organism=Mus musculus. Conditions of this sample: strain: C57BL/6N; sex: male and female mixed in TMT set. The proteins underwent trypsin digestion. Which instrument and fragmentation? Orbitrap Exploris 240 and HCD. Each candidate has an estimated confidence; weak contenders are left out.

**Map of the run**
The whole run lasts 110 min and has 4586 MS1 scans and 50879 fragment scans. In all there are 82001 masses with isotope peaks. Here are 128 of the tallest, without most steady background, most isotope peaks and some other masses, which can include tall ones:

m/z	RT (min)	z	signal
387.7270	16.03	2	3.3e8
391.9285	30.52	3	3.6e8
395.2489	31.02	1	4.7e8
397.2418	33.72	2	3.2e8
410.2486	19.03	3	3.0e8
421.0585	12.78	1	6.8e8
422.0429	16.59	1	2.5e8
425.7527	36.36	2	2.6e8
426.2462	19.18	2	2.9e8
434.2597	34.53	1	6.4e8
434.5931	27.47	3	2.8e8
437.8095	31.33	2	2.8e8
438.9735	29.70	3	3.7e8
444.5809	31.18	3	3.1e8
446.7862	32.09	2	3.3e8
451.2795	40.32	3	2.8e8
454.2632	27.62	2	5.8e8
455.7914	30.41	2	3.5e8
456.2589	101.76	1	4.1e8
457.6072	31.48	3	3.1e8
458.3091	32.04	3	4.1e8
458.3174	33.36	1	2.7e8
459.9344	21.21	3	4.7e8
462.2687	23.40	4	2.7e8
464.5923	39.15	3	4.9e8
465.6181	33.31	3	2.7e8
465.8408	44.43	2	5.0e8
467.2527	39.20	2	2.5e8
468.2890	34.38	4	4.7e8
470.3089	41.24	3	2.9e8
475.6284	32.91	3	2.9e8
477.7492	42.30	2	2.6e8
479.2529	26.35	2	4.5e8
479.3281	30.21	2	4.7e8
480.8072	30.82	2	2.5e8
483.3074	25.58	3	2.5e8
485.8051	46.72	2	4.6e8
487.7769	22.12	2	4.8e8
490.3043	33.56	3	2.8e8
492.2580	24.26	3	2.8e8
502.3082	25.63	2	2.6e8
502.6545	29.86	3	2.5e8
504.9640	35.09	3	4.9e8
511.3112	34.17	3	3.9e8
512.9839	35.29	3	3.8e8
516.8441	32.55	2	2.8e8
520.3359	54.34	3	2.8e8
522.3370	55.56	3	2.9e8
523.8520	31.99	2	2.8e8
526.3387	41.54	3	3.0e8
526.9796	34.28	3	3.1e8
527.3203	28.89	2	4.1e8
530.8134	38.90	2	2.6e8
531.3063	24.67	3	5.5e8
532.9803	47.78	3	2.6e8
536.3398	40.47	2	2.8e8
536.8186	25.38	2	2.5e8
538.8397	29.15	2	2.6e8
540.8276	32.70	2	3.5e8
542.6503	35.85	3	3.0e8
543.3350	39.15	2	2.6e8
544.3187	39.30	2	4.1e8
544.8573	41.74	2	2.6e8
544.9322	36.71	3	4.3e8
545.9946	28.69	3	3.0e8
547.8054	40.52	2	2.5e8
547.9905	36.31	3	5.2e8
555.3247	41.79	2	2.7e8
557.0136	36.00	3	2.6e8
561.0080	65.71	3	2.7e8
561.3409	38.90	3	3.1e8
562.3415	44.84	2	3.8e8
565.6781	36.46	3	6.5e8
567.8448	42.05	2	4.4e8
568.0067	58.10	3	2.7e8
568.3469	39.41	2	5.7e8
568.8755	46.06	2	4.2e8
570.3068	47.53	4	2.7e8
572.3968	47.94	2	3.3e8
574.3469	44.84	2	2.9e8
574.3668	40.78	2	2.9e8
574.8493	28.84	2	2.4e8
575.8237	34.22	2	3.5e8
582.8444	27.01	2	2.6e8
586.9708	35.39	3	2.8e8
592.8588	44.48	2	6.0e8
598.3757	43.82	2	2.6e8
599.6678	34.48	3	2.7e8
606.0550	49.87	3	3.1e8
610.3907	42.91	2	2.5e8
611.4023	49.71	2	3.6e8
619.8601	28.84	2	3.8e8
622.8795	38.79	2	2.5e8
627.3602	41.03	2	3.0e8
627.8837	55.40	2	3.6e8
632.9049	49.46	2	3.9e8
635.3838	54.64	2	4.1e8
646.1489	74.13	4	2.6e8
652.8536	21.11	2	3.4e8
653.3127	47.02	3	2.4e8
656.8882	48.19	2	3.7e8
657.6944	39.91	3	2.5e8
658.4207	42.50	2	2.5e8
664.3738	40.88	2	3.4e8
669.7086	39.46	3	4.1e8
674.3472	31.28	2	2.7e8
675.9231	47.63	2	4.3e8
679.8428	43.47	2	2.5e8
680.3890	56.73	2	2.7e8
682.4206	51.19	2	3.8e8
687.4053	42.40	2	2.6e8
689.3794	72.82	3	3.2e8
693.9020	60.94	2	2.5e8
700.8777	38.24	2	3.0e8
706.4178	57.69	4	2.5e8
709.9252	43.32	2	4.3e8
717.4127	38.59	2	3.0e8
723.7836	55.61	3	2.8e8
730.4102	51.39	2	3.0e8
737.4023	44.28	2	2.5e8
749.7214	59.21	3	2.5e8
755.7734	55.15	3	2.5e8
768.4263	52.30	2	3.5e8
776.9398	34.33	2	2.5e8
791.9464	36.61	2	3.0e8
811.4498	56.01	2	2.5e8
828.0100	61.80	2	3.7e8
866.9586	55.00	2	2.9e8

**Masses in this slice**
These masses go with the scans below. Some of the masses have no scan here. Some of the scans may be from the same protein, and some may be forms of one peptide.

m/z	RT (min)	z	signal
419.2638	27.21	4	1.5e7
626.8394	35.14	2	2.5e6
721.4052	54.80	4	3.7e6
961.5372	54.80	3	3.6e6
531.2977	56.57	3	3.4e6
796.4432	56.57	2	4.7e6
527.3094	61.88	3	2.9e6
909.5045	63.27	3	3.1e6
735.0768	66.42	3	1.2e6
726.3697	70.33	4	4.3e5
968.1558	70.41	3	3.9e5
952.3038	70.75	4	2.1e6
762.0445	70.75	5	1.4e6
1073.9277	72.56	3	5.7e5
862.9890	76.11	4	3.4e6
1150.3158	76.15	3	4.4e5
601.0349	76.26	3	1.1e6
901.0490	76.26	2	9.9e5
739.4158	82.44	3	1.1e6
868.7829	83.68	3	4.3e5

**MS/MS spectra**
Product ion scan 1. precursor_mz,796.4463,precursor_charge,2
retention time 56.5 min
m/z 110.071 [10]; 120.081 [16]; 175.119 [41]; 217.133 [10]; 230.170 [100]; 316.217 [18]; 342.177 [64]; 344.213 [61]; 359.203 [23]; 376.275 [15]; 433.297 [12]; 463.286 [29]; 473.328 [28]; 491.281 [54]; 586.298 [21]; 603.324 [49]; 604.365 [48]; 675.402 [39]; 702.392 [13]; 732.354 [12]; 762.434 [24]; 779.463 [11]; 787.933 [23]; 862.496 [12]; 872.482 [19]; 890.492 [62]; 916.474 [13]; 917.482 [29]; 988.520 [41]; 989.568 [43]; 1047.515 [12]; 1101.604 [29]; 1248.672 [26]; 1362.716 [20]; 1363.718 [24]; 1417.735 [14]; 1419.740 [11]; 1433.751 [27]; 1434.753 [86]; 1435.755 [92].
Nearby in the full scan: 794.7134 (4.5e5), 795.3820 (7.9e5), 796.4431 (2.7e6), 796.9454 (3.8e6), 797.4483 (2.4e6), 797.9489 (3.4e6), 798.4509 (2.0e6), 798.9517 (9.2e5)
Peptide candidates:
1) [+229.1629]-NFLASQVPFPSR, 0.99
Protein: 3-hydroxyacyl-CoA dehydrogenase type-2 (Hsd17b10, O08756)
Annotation:
Imm-F	120.081
y1	175.119
cleaved tag	230.170
a1	316.217
y3-17	342.177
b1	344.213
y3	359.203
a2	463.286
b2	491.281
y5-17	586.298
y5	603.324
b3	604.365
b4	675.402
y6	702.392
b5	762.434
precursor-17^2+	787.933
a6	862.496
b6-18	872.482
b6	890.492
y8	917.482
y9	988.520
b7	989.568
y10	1101.604
y11	1248.672

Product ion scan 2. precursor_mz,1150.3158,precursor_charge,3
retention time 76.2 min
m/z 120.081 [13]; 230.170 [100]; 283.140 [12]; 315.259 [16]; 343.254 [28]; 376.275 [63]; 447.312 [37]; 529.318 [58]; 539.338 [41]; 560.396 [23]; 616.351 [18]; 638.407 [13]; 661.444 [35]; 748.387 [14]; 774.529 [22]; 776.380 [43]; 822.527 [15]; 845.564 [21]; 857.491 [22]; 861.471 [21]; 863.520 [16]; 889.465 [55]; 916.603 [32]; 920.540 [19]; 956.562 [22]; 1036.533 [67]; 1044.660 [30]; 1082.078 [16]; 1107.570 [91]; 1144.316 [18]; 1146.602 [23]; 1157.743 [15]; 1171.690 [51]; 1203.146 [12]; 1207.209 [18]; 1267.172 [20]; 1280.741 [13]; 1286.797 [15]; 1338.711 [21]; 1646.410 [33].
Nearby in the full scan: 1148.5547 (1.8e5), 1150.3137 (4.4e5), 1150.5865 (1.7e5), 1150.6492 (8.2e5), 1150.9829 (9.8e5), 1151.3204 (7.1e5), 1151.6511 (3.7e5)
Peptide candidates:
1) [+229.1629]-LGESC[+57.0215]IFAPANVTSEK[+229.1629]EIQAALTLAK[+229.1629], 0.99
Protein: 3-hydroxyacyl-CoA dehydrogenase type-2 (Hsd17b10, O08756)
Annotation:
Imm-F	120.081
cleaved tag	230.170
int. PAN	283.140
a1	315.259
b1	343.254
y1	376.275
y2	447.312
b3	529.318
y3	560.396
b4	616.351
y4	661.444
a5	748.387
y5	774.529
b5	776.380
y11^2+	822.527
y6	845.564
a6	861.471
b6	889.465
y7	916.603
b7	1036.533
y8	1044.660
b16^2+	1082.078
b8	1107.570
precursor-18^3+	1144.316
b17^2+	1146.602
y9	1157.743
y18^2+	1171.690
b18^2+	1203.146
y19^2+	1207.209
b19^2+	1267.172
y20^2+	1280.741
y10	1286.797

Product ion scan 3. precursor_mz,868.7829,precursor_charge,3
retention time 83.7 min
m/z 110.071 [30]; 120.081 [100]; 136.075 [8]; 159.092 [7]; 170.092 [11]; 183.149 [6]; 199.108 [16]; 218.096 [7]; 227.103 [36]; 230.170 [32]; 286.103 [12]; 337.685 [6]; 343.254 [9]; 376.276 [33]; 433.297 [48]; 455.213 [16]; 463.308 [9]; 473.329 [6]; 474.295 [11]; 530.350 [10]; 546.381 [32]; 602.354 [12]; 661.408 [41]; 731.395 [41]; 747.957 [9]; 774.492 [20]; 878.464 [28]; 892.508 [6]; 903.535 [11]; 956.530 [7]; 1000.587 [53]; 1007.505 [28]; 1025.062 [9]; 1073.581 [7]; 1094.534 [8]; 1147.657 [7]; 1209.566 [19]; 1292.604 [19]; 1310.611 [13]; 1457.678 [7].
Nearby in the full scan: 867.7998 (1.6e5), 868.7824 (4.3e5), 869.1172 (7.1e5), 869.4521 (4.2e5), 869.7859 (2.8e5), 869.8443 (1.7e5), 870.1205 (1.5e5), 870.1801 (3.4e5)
Peptide candidates:
1) [+229.1629]-IMQEFESDTFFPEIDLGK[+229.1629], 0.99
Protein: Dihydrofolate reductase (Dhfr, P00375)
Annotation:
Imm-F	120.081
int. PE-28	199.108
int. PE	227.103
cleaved tag	230.170
b1	343.254
y1	376.276
y2	433.297
int. PEID	455.213
b2	474.295
y3	546.381
b3	602.354
y4	661.408
b4	731.395
y5	774.492
b5	878.464
y6	903.535
y7	1000.587
b6	1007.505
b7	1094.534
y8	1147.657
b8	1209.566
b9-18	1292.604
b9	1310.611
b10	1457.678

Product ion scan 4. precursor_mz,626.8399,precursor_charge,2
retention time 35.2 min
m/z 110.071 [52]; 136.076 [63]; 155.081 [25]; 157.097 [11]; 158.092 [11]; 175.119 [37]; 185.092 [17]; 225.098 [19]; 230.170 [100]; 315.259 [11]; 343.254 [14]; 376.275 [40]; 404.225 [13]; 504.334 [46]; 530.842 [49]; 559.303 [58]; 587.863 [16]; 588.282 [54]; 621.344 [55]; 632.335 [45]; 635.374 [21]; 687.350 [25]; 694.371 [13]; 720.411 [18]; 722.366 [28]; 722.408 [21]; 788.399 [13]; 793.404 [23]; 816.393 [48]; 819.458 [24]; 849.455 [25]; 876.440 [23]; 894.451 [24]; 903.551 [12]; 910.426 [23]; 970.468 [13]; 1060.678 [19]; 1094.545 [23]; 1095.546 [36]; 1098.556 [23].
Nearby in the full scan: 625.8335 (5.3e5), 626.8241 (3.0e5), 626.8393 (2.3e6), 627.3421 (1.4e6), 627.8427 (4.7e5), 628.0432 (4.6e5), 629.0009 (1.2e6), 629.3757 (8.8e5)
Peptide candidates:
1) [+229.1629]-IYDVEQTR, 0.99
Protein: Ras GTPase-activating-like protein IQGAP2 (Iqgap2, Q3UQ44)
Annotation:
Imm-Y	136.076
y1-17	158.092
y1	175.119
cleaved tag	230.170
a1	315.259
b1	343.254
y3	404.225
b3	621.344
y5	632.335
b4	720.411
b5	849.455
y7	910.426

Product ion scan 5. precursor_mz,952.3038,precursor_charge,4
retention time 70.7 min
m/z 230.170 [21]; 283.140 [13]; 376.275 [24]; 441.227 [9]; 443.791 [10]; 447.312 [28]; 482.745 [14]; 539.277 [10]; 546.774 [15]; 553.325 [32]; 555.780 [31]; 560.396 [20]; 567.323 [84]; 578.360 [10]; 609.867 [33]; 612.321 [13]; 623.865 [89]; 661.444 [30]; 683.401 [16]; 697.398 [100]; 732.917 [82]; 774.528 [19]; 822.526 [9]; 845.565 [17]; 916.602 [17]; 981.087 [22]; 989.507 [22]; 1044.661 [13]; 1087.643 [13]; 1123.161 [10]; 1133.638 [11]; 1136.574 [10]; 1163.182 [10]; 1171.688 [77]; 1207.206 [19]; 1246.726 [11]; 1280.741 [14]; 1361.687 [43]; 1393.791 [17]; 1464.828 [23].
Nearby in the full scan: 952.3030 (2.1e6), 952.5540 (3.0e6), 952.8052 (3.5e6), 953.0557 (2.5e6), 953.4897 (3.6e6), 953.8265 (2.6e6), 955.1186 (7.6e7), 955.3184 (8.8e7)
Compared with scan 2, the neutral mass is about 357.26 Da heavier. Shared peaks include that scan's y5, y6, y7, y8, y11^2+, y18^2+, y19^2+ and y20^2+. Shifted by that mass: scan 2's b5 to 1133.638 (b6 here), b6 to 1246.726 (b7 here), b7 to 1393.791 (b8 here), b8 to 1464.828 (b9 here).
Peptide candidates:
1) [+229.1629]-K[+229.1629]LGESC[+57.0215]IFAPANVTSEK[+229.1629]EIQAALTLAK[+229.1629], 0.99
Protein: 3-hydroxyacyl-CoA dehydrogenase type-2 (Hsd17b10, O08756)
Annotation:
cleaved tag	230.170
int. PAN	283.140
y1	376.275
b4^2+	443.791
y2	447.312
y3	560.396
b6^2+	567.323
b7^2+	623.865
y4	661.444
b8^2+	697.398
b9^2+	732.917
y5	774.528
y11^2+	822.526
y6	845.565
y7	916.602
y14^2+	981.087
y8	1044.661
y16^2+	1087.643
y17^2+	1123.161
b6	1133.638
y18-17^2+	1163.182
y18^2+	1171.688
y19^2+	1207.206
b7	1246.726
y20^2+	1280.741
b8	1393.791
b9	1464.828

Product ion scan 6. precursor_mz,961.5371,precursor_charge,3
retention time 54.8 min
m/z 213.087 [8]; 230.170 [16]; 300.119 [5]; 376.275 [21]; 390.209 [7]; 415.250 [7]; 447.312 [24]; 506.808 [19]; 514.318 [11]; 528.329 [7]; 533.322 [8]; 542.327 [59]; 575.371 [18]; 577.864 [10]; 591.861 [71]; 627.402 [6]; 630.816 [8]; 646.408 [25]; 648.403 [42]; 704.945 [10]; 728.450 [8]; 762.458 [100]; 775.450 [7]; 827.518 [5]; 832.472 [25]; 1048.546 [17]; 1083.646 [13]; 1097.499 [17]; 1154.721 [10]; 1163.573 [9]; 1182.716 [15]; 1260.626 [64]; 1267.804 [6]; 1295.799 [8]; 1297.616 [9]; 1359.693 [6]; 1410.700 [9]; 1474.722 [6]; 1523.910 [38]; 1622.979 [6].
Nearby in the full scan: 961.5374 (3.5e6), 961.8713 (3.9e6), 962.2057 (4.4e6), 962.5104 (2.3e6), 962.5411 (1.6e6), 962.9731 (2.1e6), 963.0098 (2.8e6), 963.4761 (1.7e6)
Peptide candidates:
1) [+229.1629]-RLVGQGATAVLLDVPDSEGEAQAK[+229.1629], 0.99
Protein: a variant or close relative of 3-hydroxyacyl-CoA dehydrogenase type-2 (Hsd17b10, O08756)
Annotation:
int. PD	213.087
cleaved tag	230.170
int. PDS	300.119
y1	376.275
y2	447.312
b8^2+	506.808
b9-18^2+	533.322
b9^2+	542.327
y3	575.371
b10^2+	591.861
y10^2+	630.816
y4	646.408
b11^2+	648.403
b12^2+	704.945
b13^2+	762.458
y5	775.450
y6	832.472
y8	1048.546
b9	1083.646
a10	1154.721
y9	1163.573
b10	1182.716
y10	1260.626
a11	1267.804
b11	1295.799
y11	1359.693
y12	1474.722
b13	1523.910
b14	1622.979

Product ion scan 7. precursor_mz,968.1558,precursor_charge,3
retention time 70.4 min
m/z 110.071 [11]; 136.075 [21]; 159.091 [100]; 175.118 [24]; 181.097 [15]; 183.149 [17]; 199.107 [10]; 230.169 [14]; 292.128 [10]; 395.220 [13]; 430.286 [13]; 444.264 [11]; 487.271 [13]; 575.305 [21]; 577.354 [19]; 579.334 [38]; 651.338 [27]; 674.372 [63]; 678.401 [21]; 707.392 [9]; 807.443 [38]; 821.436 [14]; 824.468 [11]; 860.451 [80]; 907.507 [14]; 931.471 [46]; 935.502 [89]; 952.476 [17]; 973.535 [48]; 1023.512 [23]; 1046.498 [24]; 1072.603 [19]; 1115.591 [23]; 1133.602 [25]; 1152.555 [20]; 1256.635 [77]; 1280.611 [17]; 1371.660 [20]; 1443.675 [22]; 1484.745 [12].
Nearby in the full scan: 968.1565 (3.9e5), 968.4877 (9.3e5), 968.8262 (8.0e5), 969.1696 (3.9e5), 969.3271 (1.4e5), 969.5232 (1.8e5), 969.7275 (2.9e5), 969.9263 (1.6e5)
Peptide candidates:
1) [+229.1629]-VDMVWIVGGSSVYQEAMNQPGHLR, 0.99
Protein: Dihydrofolate reductase (Dhfr, P00375)
Annotation:
Imm-H	110.071
Imm-Y	136.075
Imm-W	159.091
y1	175.118
cleaved tag	230.169
int. YQ	292.128
b2	444.264
b3	575.305
y5	579.334
b4	674.372
y6	707.392
y7	821.436
b5	860.451
y8	952.476
b6	973.535
y9	1023.512
b7	1072.603
y10	1152.555
y11	1280.611
y12	1443.675

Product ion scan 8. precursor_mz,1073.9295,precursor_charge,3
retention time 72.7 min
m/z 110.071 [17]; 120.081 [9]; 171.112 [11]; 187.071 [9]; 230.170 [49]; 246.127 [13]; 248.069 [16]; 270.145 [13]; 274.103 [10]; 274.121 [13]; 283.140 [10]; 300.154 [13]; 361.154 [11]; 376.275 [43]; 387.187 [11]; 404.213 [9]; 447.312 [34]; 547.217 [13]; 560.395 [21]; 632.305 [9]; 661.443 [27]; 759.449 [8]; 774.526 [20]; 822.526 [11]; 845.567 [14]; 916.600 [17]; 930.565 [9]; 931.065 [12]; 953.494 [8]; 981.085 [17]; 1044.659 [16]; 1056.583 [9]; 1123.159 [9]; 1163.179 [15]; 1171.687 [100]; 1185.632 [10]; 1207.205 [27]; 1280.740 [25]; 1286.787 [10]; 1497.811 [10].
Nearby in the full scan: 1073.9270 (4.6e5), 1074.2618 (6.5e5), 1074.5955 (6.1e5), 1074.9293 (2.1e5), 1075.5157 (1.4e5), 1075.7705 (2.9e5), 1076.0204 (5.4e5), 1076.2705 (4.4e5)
Against scan 2, the neutral mass is about 229.16 Da lighter. The peaks in common include that scan's y6, y7, y8, y10, y11^2+, y18^2+, y19^2+ and y20^2+. Moved by the same mass: scan 2's b3 to 300.154, b4 to 387.187, b5 to 547.217.
Peptide candidates:
1) LGESC[+57.0215]IFAPANVTSEK[+229.1629]EIQAALTLAK[+229.1629], 0.99
Protein: 3-hydroxyacyl-CoA dehydrogenase type-2 (Hsd17b10, O08756)
Annotation:
Imm-F	120.081
b2	171.112
int. GE	187.071
cleaved tag	230.170
int. C[+57.0215]I-28	246.127
int. SC[+57.0215]	248.069
int. GES	274.103
int. C[+57.0215]I	274.121
int. PAN	283.140
b3	300.154
int. SC[+57.0215]I	361.154
y1	376.275
b4	387.187
y2	447.312
b5	547.217
y3	560.395
y4	661.443
y5	774.526
y11^2+	822.526
y6	845.567
y7	916.600
y13^2+	930.565
y13^2+ 13C	931.065
y14^2+	981.085
y8	1044.659
y17^2+	1123.159
y18-17^2+	1163.179
y18^2+	1171.687
y19^2+	1207.205
y20^2+	1280.740
y10	1286.787

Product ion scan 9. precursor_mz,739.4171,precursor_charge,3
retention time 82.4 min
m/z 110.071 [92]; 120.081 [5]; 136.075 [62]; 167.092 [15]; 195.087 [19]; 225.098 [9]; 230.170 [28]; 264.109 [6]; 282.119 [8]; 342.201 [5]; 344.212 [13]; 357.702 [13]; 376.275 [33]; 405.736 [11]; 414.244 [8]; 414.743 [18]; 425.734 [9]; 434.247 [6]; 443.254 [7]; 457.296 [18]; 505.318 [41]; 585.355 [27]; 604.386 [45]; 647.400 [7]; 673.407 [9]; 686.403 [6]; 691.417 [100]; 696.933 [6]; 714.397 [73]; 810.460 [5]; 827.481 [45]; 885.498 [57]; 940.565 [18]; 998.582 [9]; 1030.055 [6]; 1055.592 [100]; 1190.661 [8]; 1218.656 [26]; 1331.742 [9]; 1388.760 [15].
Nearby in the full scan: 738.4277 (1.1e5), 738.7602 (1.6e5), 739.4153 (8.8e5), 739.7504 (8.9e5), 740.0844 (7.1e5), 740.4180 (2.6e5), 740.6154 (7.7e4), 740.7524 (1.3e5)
Peptide candidates:
1) [+229.1629]-NLQELLDYIGHSVEK[+229.1629], 0.75
2) [+229.1629]-NLQEILDYIGHSVEK[+229.1629], 0.25
Mass alone cannot separate the I and L versions.
Protein: Cytochrome P450 (Cyp2b10, G3X8Q9)
Annotation for the first candidate:
Imm-H	110.071
Imm-Y	136.075
int. GH-28	167.092
int. GH	195.087
int. HS	225.098
cleaved tag	230.170
int. GHS-18	264.109
int. GHS	282.119
int. LLD	342.201
b1	344.212
y1	376.275
y5-18^2+	405.736
y5^2+	414.743
y6-18^2+	434.247
y6^2+	443.254
b2	457.296
y2	505.318
b3	585.355
y3	604.386
y4-18	673.407
a4	686.403
y4	691.417
b4	714.397
b5-17	810.460
b5	827.481
y6	885.498
b6	940.565
y7	998.582
b7	1055.592
a8	1190.661
b8	1218.656
b9	1331.742
b10	1388.760

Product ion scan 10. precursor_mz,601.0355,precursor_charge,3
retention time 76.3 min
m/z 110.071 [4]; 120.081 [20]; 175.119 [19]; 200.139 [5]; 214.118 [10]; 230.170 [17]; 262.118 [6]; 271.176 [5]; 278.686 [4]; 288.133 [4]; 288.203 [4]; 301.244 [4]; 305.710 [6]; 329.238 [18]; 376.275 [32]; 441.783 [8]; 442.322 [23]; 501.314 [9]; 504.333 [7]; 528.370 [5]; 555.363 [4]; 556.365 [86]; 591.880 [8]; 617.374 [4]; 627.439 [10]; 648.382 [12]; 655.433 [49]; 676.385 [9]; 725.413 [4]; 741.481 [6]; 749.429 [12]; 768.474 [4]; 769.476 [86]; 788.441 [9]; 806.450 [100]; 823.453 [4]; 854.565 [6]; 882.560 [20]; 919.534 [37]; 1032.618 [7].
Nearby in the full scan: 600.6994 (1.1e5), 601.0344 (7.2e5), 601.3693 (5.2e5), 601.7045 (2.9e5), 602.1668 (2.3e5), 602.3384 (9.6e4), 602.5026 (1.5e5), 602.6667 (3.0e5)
Peptide candidates:
1) [+229.1629]-VINVNLIGTFNVIR, 0.99
Protein: 3-hydroxyacyl-CoA dehydrogenase type-2 (Hsd17b10, O08756)
Annotation:
Imm-F	120.081
y1	175.119
int. NV	214.118
cleaved tag	230.170
int. FN	262.118
y2-17	271.176
y2	288.203
a1	301.244
b1	329.238
b2	442.322
y4	501.314
a3	528.370
b3	556.365
a4	627.439
y5	648.382
b4	655.433
a5	741.481
y6	749.429
b5	769.476
y7-18	788.441
y7	806.450
a6	854.565
b6	882.560
y8	919.534
y9	1032.618

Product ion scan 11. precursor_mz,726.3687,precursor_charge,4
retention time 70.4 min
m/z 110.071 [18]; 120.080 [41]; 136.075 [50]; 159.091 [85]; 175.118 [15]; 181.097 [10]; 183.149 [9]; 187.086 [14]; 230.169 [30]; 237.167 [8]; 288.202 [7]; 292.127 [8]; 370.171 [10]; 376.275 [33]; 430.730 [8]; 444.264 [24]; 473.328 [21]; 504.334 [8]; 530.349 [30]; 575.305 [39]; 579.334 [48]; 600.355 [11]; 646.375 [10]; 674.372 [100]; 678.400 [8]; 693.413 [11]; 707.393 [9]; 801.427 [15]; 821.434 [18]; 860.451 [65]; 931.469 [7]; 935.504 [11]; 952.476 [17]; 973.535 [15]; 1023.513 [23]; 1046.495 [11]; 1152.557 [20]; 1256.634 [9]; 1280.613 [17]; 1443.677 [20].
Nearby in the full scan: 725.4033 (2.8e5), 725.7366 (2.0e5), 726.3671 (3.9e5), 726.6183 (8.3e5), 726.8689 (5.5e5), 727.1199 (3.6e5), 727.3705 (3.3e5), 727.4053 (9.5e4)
The same neutral mass as scan 7, in a different charge state and at about the same time. Shared peaks include scan 7's y5, y6, y7, y8, y9, y10, y11 and y12.
Peptide candidates:
1) [+229.1629]-VDMVWIVGGSSVYQEAMNQPGHLR, 0.99
Protein: Dihydrofolate reductase (Dhfr, P00375)
Annotation:
Imm-H	110.071
Imm-Y	136.075
Imm-W	159.091
y1	175.118
cleaved tag	230.169
y2	288.202
int. YQ	292.127
b2	444.264
b3	575.305
y5	579.334
a4	646.375
b4	674.372
y6	707.393
y7	821.434
b5	860.451
y8	952.476
b6	973.535
y9	1023.513
y10	1152.557
y11	1280.613
y12	1443.677

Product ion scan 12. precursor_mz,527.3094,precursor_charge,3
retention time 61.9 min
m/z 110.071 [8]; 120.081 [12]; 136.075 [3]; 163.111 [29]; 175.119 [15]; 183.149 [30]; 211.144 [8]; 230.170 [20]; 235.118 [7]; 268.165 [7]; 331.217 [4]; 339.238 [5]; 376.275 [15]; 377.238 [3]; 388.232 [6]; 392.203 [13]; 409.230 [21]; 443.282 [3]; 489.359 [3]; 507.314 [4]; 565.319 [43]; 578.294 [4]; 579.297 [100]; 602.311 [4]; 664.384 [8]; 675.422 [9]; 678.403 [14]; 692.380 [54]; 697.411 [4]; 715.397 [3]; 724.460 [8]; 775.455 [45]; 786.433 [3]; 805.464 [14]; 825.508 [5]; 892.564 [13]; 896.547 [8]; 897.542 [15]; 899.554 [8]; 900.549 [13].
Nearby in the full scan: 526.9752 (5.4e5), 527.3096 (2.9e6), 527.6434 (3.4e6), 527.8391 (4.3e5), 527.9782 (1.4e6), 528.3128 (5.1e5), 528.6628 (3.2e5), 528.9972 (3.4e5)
Peptide candidates:
1) [+229.1629]-FSDLIPIGVPHR, 0.99
Protein: Cytochrome P450 (Cyp2b10, G3X8Q9)
Annotation:
Imm-H	110.071
Imm-F	120.081
y1	175.119
int. IP-28	183.149
int. IP	211.144
cleaved tag	230.170
int. PH	235.118
int. PIG	268.165
b1	377.238
y7^2+	388.232
y3-17	392.203
y3	409.230
y5	565.319
b3	579.297
a4	664.384
y6	678.403
b4	692.380
y7	775.455
b5	805.464

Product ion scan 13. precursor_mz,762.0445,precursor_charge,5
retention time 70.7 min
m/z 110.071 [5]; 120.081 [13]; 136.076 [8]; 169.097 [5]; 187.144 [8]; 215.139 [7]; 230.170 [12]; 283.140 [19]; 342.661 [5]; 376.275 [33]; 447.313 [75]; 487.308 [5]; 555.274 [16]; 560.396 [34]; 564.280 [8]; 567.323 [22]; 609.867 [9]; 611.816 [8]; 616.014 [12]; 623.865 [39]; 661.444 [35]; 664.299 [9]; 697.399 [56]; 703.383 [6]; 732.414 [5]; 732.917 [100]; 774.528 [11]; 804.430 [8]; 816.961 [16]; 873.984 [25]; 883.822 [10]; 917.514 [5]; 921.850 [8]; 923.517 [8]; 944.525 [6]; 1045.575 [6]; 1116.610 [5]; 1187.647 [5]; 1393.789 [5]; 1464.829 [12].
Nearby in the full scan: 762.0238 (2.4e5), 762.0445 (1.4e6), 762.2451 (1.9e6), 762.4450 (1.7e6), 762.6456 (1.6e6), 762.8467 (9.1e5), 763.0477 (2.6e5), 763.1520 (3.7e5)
The same neutral mass as scan 5, at another charge and at about the same time. The peaks in common include that scan's b8^2+, b9, b9^2+, y1, y2, y3, y4 and y5.
Peptide candidates:
1) [+229.1629]-K[+229.1629]LGESC[+57.0215]IFAPANVTSEK[+229.1629]EIQAALTLAK[+229.1629], 0.99
Protein: 3-hydroxyacyl-CoA dehydrogenase type-2 (Hsd17b10, O08756)
Annotation:
Imm-F	120.081
int. AP	169.097
int. LT-28	187.144
int. LT	215.139
cleaved tag	230.170
int. PAN	283.140
y1	376.275
y2	447.313
b5^2+	487.308
y3	560.396
b6^2+	567.323
b7^2+	623.865
y4	661.444
b8^2+	697.399
int. SEK[+229.1629]E	703.383
b9^2+	732.917
y5	774.528
b11^2+	816.961
b12^2+	873.984
b18^3+	883.822
b13^2+	923.517
b6-17	1116.610
b8	1393.789
b9	1464.829

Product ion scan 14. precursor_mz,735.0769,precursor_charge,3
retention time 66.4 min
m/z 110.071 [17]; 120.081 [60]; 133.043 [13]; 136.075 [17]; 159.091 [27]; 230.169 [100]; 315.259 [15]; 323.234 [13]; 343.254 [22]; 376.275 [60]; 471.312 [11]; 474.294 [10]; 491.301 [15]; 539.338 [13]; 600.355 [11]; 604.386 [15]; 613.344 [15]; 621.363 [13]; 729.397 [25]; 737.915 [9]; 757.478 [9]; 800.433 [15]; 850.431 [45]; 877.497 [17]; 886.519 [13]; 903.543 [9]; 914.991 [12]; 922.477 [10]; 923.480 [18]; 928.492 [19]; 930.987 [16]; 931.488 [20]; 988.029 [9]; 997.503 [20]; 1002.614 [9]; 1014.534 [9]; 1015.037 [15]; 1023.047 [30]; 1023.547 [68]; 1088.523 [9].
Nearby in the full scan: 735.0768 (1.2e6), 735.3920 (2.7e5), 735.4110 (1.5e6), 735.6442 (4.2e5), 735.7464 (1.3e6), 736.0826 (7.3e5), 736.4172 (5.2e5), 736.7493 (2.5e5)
Peptide candidates:
1) [+229.1629]-IQEEAQC[+57.0215]LVEELRK[+229.1629], 0.99
Protein: Cytochrome P450 (Cyp2b10, G3X8Q9)
Annotation:
Imm-C(cam)	133.043
cleaved tag	230.169
a1	315.259
y3^2+	323.234
b1	343.254
y1	376.275
b2	471.312
b3	600.355
b4	729.397
y10^2+	737.915
y4-17	757.478
b5	800.433
y5-17	886.519
y5	903.543
y13-17^2+	922.477
b6	928.492
y13^2+	930.987
y13^2+ 13C	931.488
y6	1002.614
b7	1088.523

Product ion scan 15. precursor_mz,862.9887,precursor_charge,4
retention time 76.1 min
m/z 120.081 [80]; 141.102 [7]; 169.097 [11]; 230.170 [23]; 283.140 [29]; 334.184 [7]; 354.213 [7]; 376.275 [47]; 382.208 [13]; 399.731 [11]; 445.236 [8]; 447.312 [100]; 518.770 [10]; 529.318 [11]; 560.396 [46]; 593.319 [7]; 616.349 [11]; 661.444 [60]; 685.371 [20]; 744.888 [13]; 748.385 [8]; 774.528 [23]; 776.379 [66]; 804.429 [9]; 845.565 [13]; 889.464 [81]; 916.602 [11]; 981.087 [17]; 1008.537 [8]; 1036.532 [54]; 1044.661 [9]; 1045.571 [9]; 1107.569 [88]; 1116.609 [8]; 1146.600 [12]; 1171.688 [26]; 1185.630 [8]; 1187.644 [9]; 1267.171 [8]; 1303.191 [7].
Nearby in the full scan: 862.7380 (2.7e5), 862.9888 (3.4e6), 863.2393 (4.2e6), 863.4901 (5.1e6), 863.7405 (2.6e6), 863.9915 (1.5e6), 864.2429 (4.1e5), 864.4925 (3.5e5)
Same neutral mass as scan 2, at another charge and at about the same time. The peaks in common include that scan's y2, y3, y4, y5, y6, y7, y8 and y18^2+.
Peptide candidates:
1) [+229.1629]-LGESC[+57.0215]IFAPANVTSEK[+229.1629]EIQAALTLAK[+229.1629], 0.99
Protein: 3-hydroxyacyl-CoA dehydrogenase type-2 (Hsd17b10, O08756)
Annotation:
Imm-F	120.081
int. AP-28	141.102
int. AP	169.097
cleaved tag	230.170
int. PAN	283.140
y1	376.275
int. PANV	382.208
y2	447.312
b3	529.318
y3	560.396
b4	616.349
y4	661.444
a5	748.385
y5	774.528
b5	776.379
y6	845.565
b6	889.464
y7	916.602
y14^2+	981.087
a7	1008.537
b7	1036.532
y8	1044.661
b8	1107.569
b17^2+	1146.600
y18^2+	1171.688
b19^2+	1267.171

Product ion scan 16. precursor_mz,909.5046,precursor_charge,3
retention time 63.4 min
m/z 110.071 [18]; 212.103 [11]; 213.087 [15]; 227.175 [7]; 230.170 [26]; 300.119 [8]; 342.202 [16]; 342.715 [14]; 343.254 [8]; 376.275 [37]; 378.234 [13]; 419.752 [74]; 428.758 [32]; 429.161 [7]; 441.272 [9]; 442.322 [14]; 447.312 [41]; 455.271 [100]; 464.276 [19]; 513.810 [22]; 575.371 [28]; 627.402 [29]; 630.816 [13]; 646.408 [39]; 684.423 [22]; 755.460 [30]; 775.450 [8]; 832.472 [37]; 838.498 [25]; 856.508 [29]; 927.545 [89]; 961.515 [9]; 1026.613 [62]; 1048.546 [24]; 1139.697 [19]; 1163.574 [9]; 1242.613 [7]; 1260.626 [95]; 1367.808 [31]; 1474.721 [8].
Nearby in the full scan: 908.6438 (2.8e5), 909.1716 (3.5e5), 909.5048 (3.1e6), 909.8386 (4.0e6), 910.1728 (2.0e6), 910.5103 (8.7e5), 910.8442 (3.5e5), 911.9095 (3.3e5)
Relative to scan 6, the neutral mass is about 156.10 Da lighter. The peaks in common include that scan's y4, y5, y6, y8, y9, y10, y10^2+ and y12. Moved by the same mass: scan 6's b9 to 927.545 (b8 here), b10 to 1026.613 (b9 here), b11 to 1139.697 (b10 here), b13 to 1367.808 (b12 here).
Peptide candidates:
1) [+229.1629]-LVGQGATAVLLDVPDSEGEAQAK[+229.1629], 0.99
Protein: a variant or close relative of 3-hydroxyacyl-CoA dehydrogenase type-2 (Hsd17b10, O08756)
Annotation:
int. PD	213.087
int. LL	227.175
cleaved tag	230.170
int. PDS	300.119
int. LLD	342.202
b1	343.254
y1	376.275
int. PDSE	429.161
int. VLLD	441.272
b2	442.322
y2	447.312
y3	575.371
b4	627.402
y10^2+	630.816
y4	646.408
b5	684.423
b6	755.460
y5	775.450
y6	832.472
b7-18	838.498
b7	856.508
b8	927.545
y7	961.515
b9	1026.613
y8	1048.546
b10	1139.697
y9	1163.574
y10-18	1242.613
y10	1260.626
b12	1367.808
y12	1474.721

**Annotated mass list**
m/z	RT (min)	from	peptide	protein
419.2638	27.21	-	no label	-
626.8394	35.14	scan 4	[+229.1629]-IYDVEQTR	Iqgap2
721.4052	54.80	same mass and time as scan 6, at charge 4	[+229.1629]-RLVGQGATAVLLDVPDSEGEAQAK[+229.1629]	a variant or close relative of Hsd17b10
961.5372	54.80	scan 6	[+229.1629]-RLVGQGATAVLLDVPDSEGEAQAK[+229.1629]	a variant or close relative of Hsd17b10
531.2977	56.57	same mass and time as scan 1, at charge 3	[+229.1629]-NFLASQVPFPSR	Hsd17b10
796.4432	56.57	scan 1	[+229.1629]-NFLASQVPFPSR	Hsd17b10
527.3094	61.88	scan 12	[+229.1629]-FSDLIPIGVPHR	Cyp2b10
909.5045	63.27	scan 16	[+229.1629]-LVGQGATAVLLDVPDSEGEAQAK[+229.1629]	a variant or close relative of Hsd17b10
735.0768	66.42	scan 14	[+229.1629]-IQEEAQC[+57.0215]LVEELRK[+229.1629]	Cyp2b10
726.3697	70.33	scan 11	[+229.1629]-VDMVWIVGGSSVYQEAMNQPGHLR	Dhfr
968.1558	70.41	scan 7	[+229.1629]-VDMVWIVGGSSVYQEAMNQPGHLR	Dhfr
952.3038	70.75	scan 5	[+229.1629]-K[+229.1629]LGESC[+57.0215]IFAPANVTSEK[+229.1629]EIQAALTLAK[+229.1629]	Hsd17b10
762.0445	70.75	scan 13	[+229.1629]-K[+229.1629]LGESC[+57.0215]IFAPANVTSEK[+229.1629]EIQAALTLAK[+229.1629]	Hsd17b10
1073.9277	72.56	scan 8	LGESC[+57.0215]IFAPANVTSEK[+229.1629]EIQAALTLAK[+229.1629]	Hsd17b10
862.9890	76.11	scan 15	[+229.1629]-LGESC[+57.0215]IFAPANVTSEK[+229.1629]EIQAALTLAK[+229.1629]	Hsd17b10
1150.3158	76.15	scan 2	[+229.1629]-LGESC[+57.0215]IFAPANVTSEK[+229.1629]EIQAALTLAK[+229.1629]	Hsd17b10
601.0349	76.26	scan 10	[+229.1629]-VINVNLIGTFNVIR	Hsd17b10
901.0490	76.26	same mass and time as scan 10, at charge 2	[+229.1629]-VINVNLIGTFNVIR	Hsd17b10
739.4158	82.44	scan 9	[+229.1629]-NLQELLDYIGHSVEK[+229.1629] (I or L uncertain)	Cyp2b10
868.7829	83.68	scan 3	[+229.1629]-IMQEFESDTFFPEIDLGK[+229.1629]	Dhfr

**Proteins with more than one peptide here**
- Scans 1, 2, 5, 6, 8, 10, 13, 15 and 16: 6 peptides of 3-hydroxyacyl-CoA dehydrogenase type-2 (Hsd17b10, O08756) or of its close relatives.
- Scans 3, 7 and 11: 2 peptides of Dihydrofolate reductase (Dhfr, P00375). These scans cover residues 110-133 and 139-156 of its 187 residues.
- Scans 9, 12 and 14: 3 peptides of Cytochrome P450 (Cyp2b10, G3X8Q9). These scans cover residues 146-159, 237-251 and 359-370 of its 500 residues.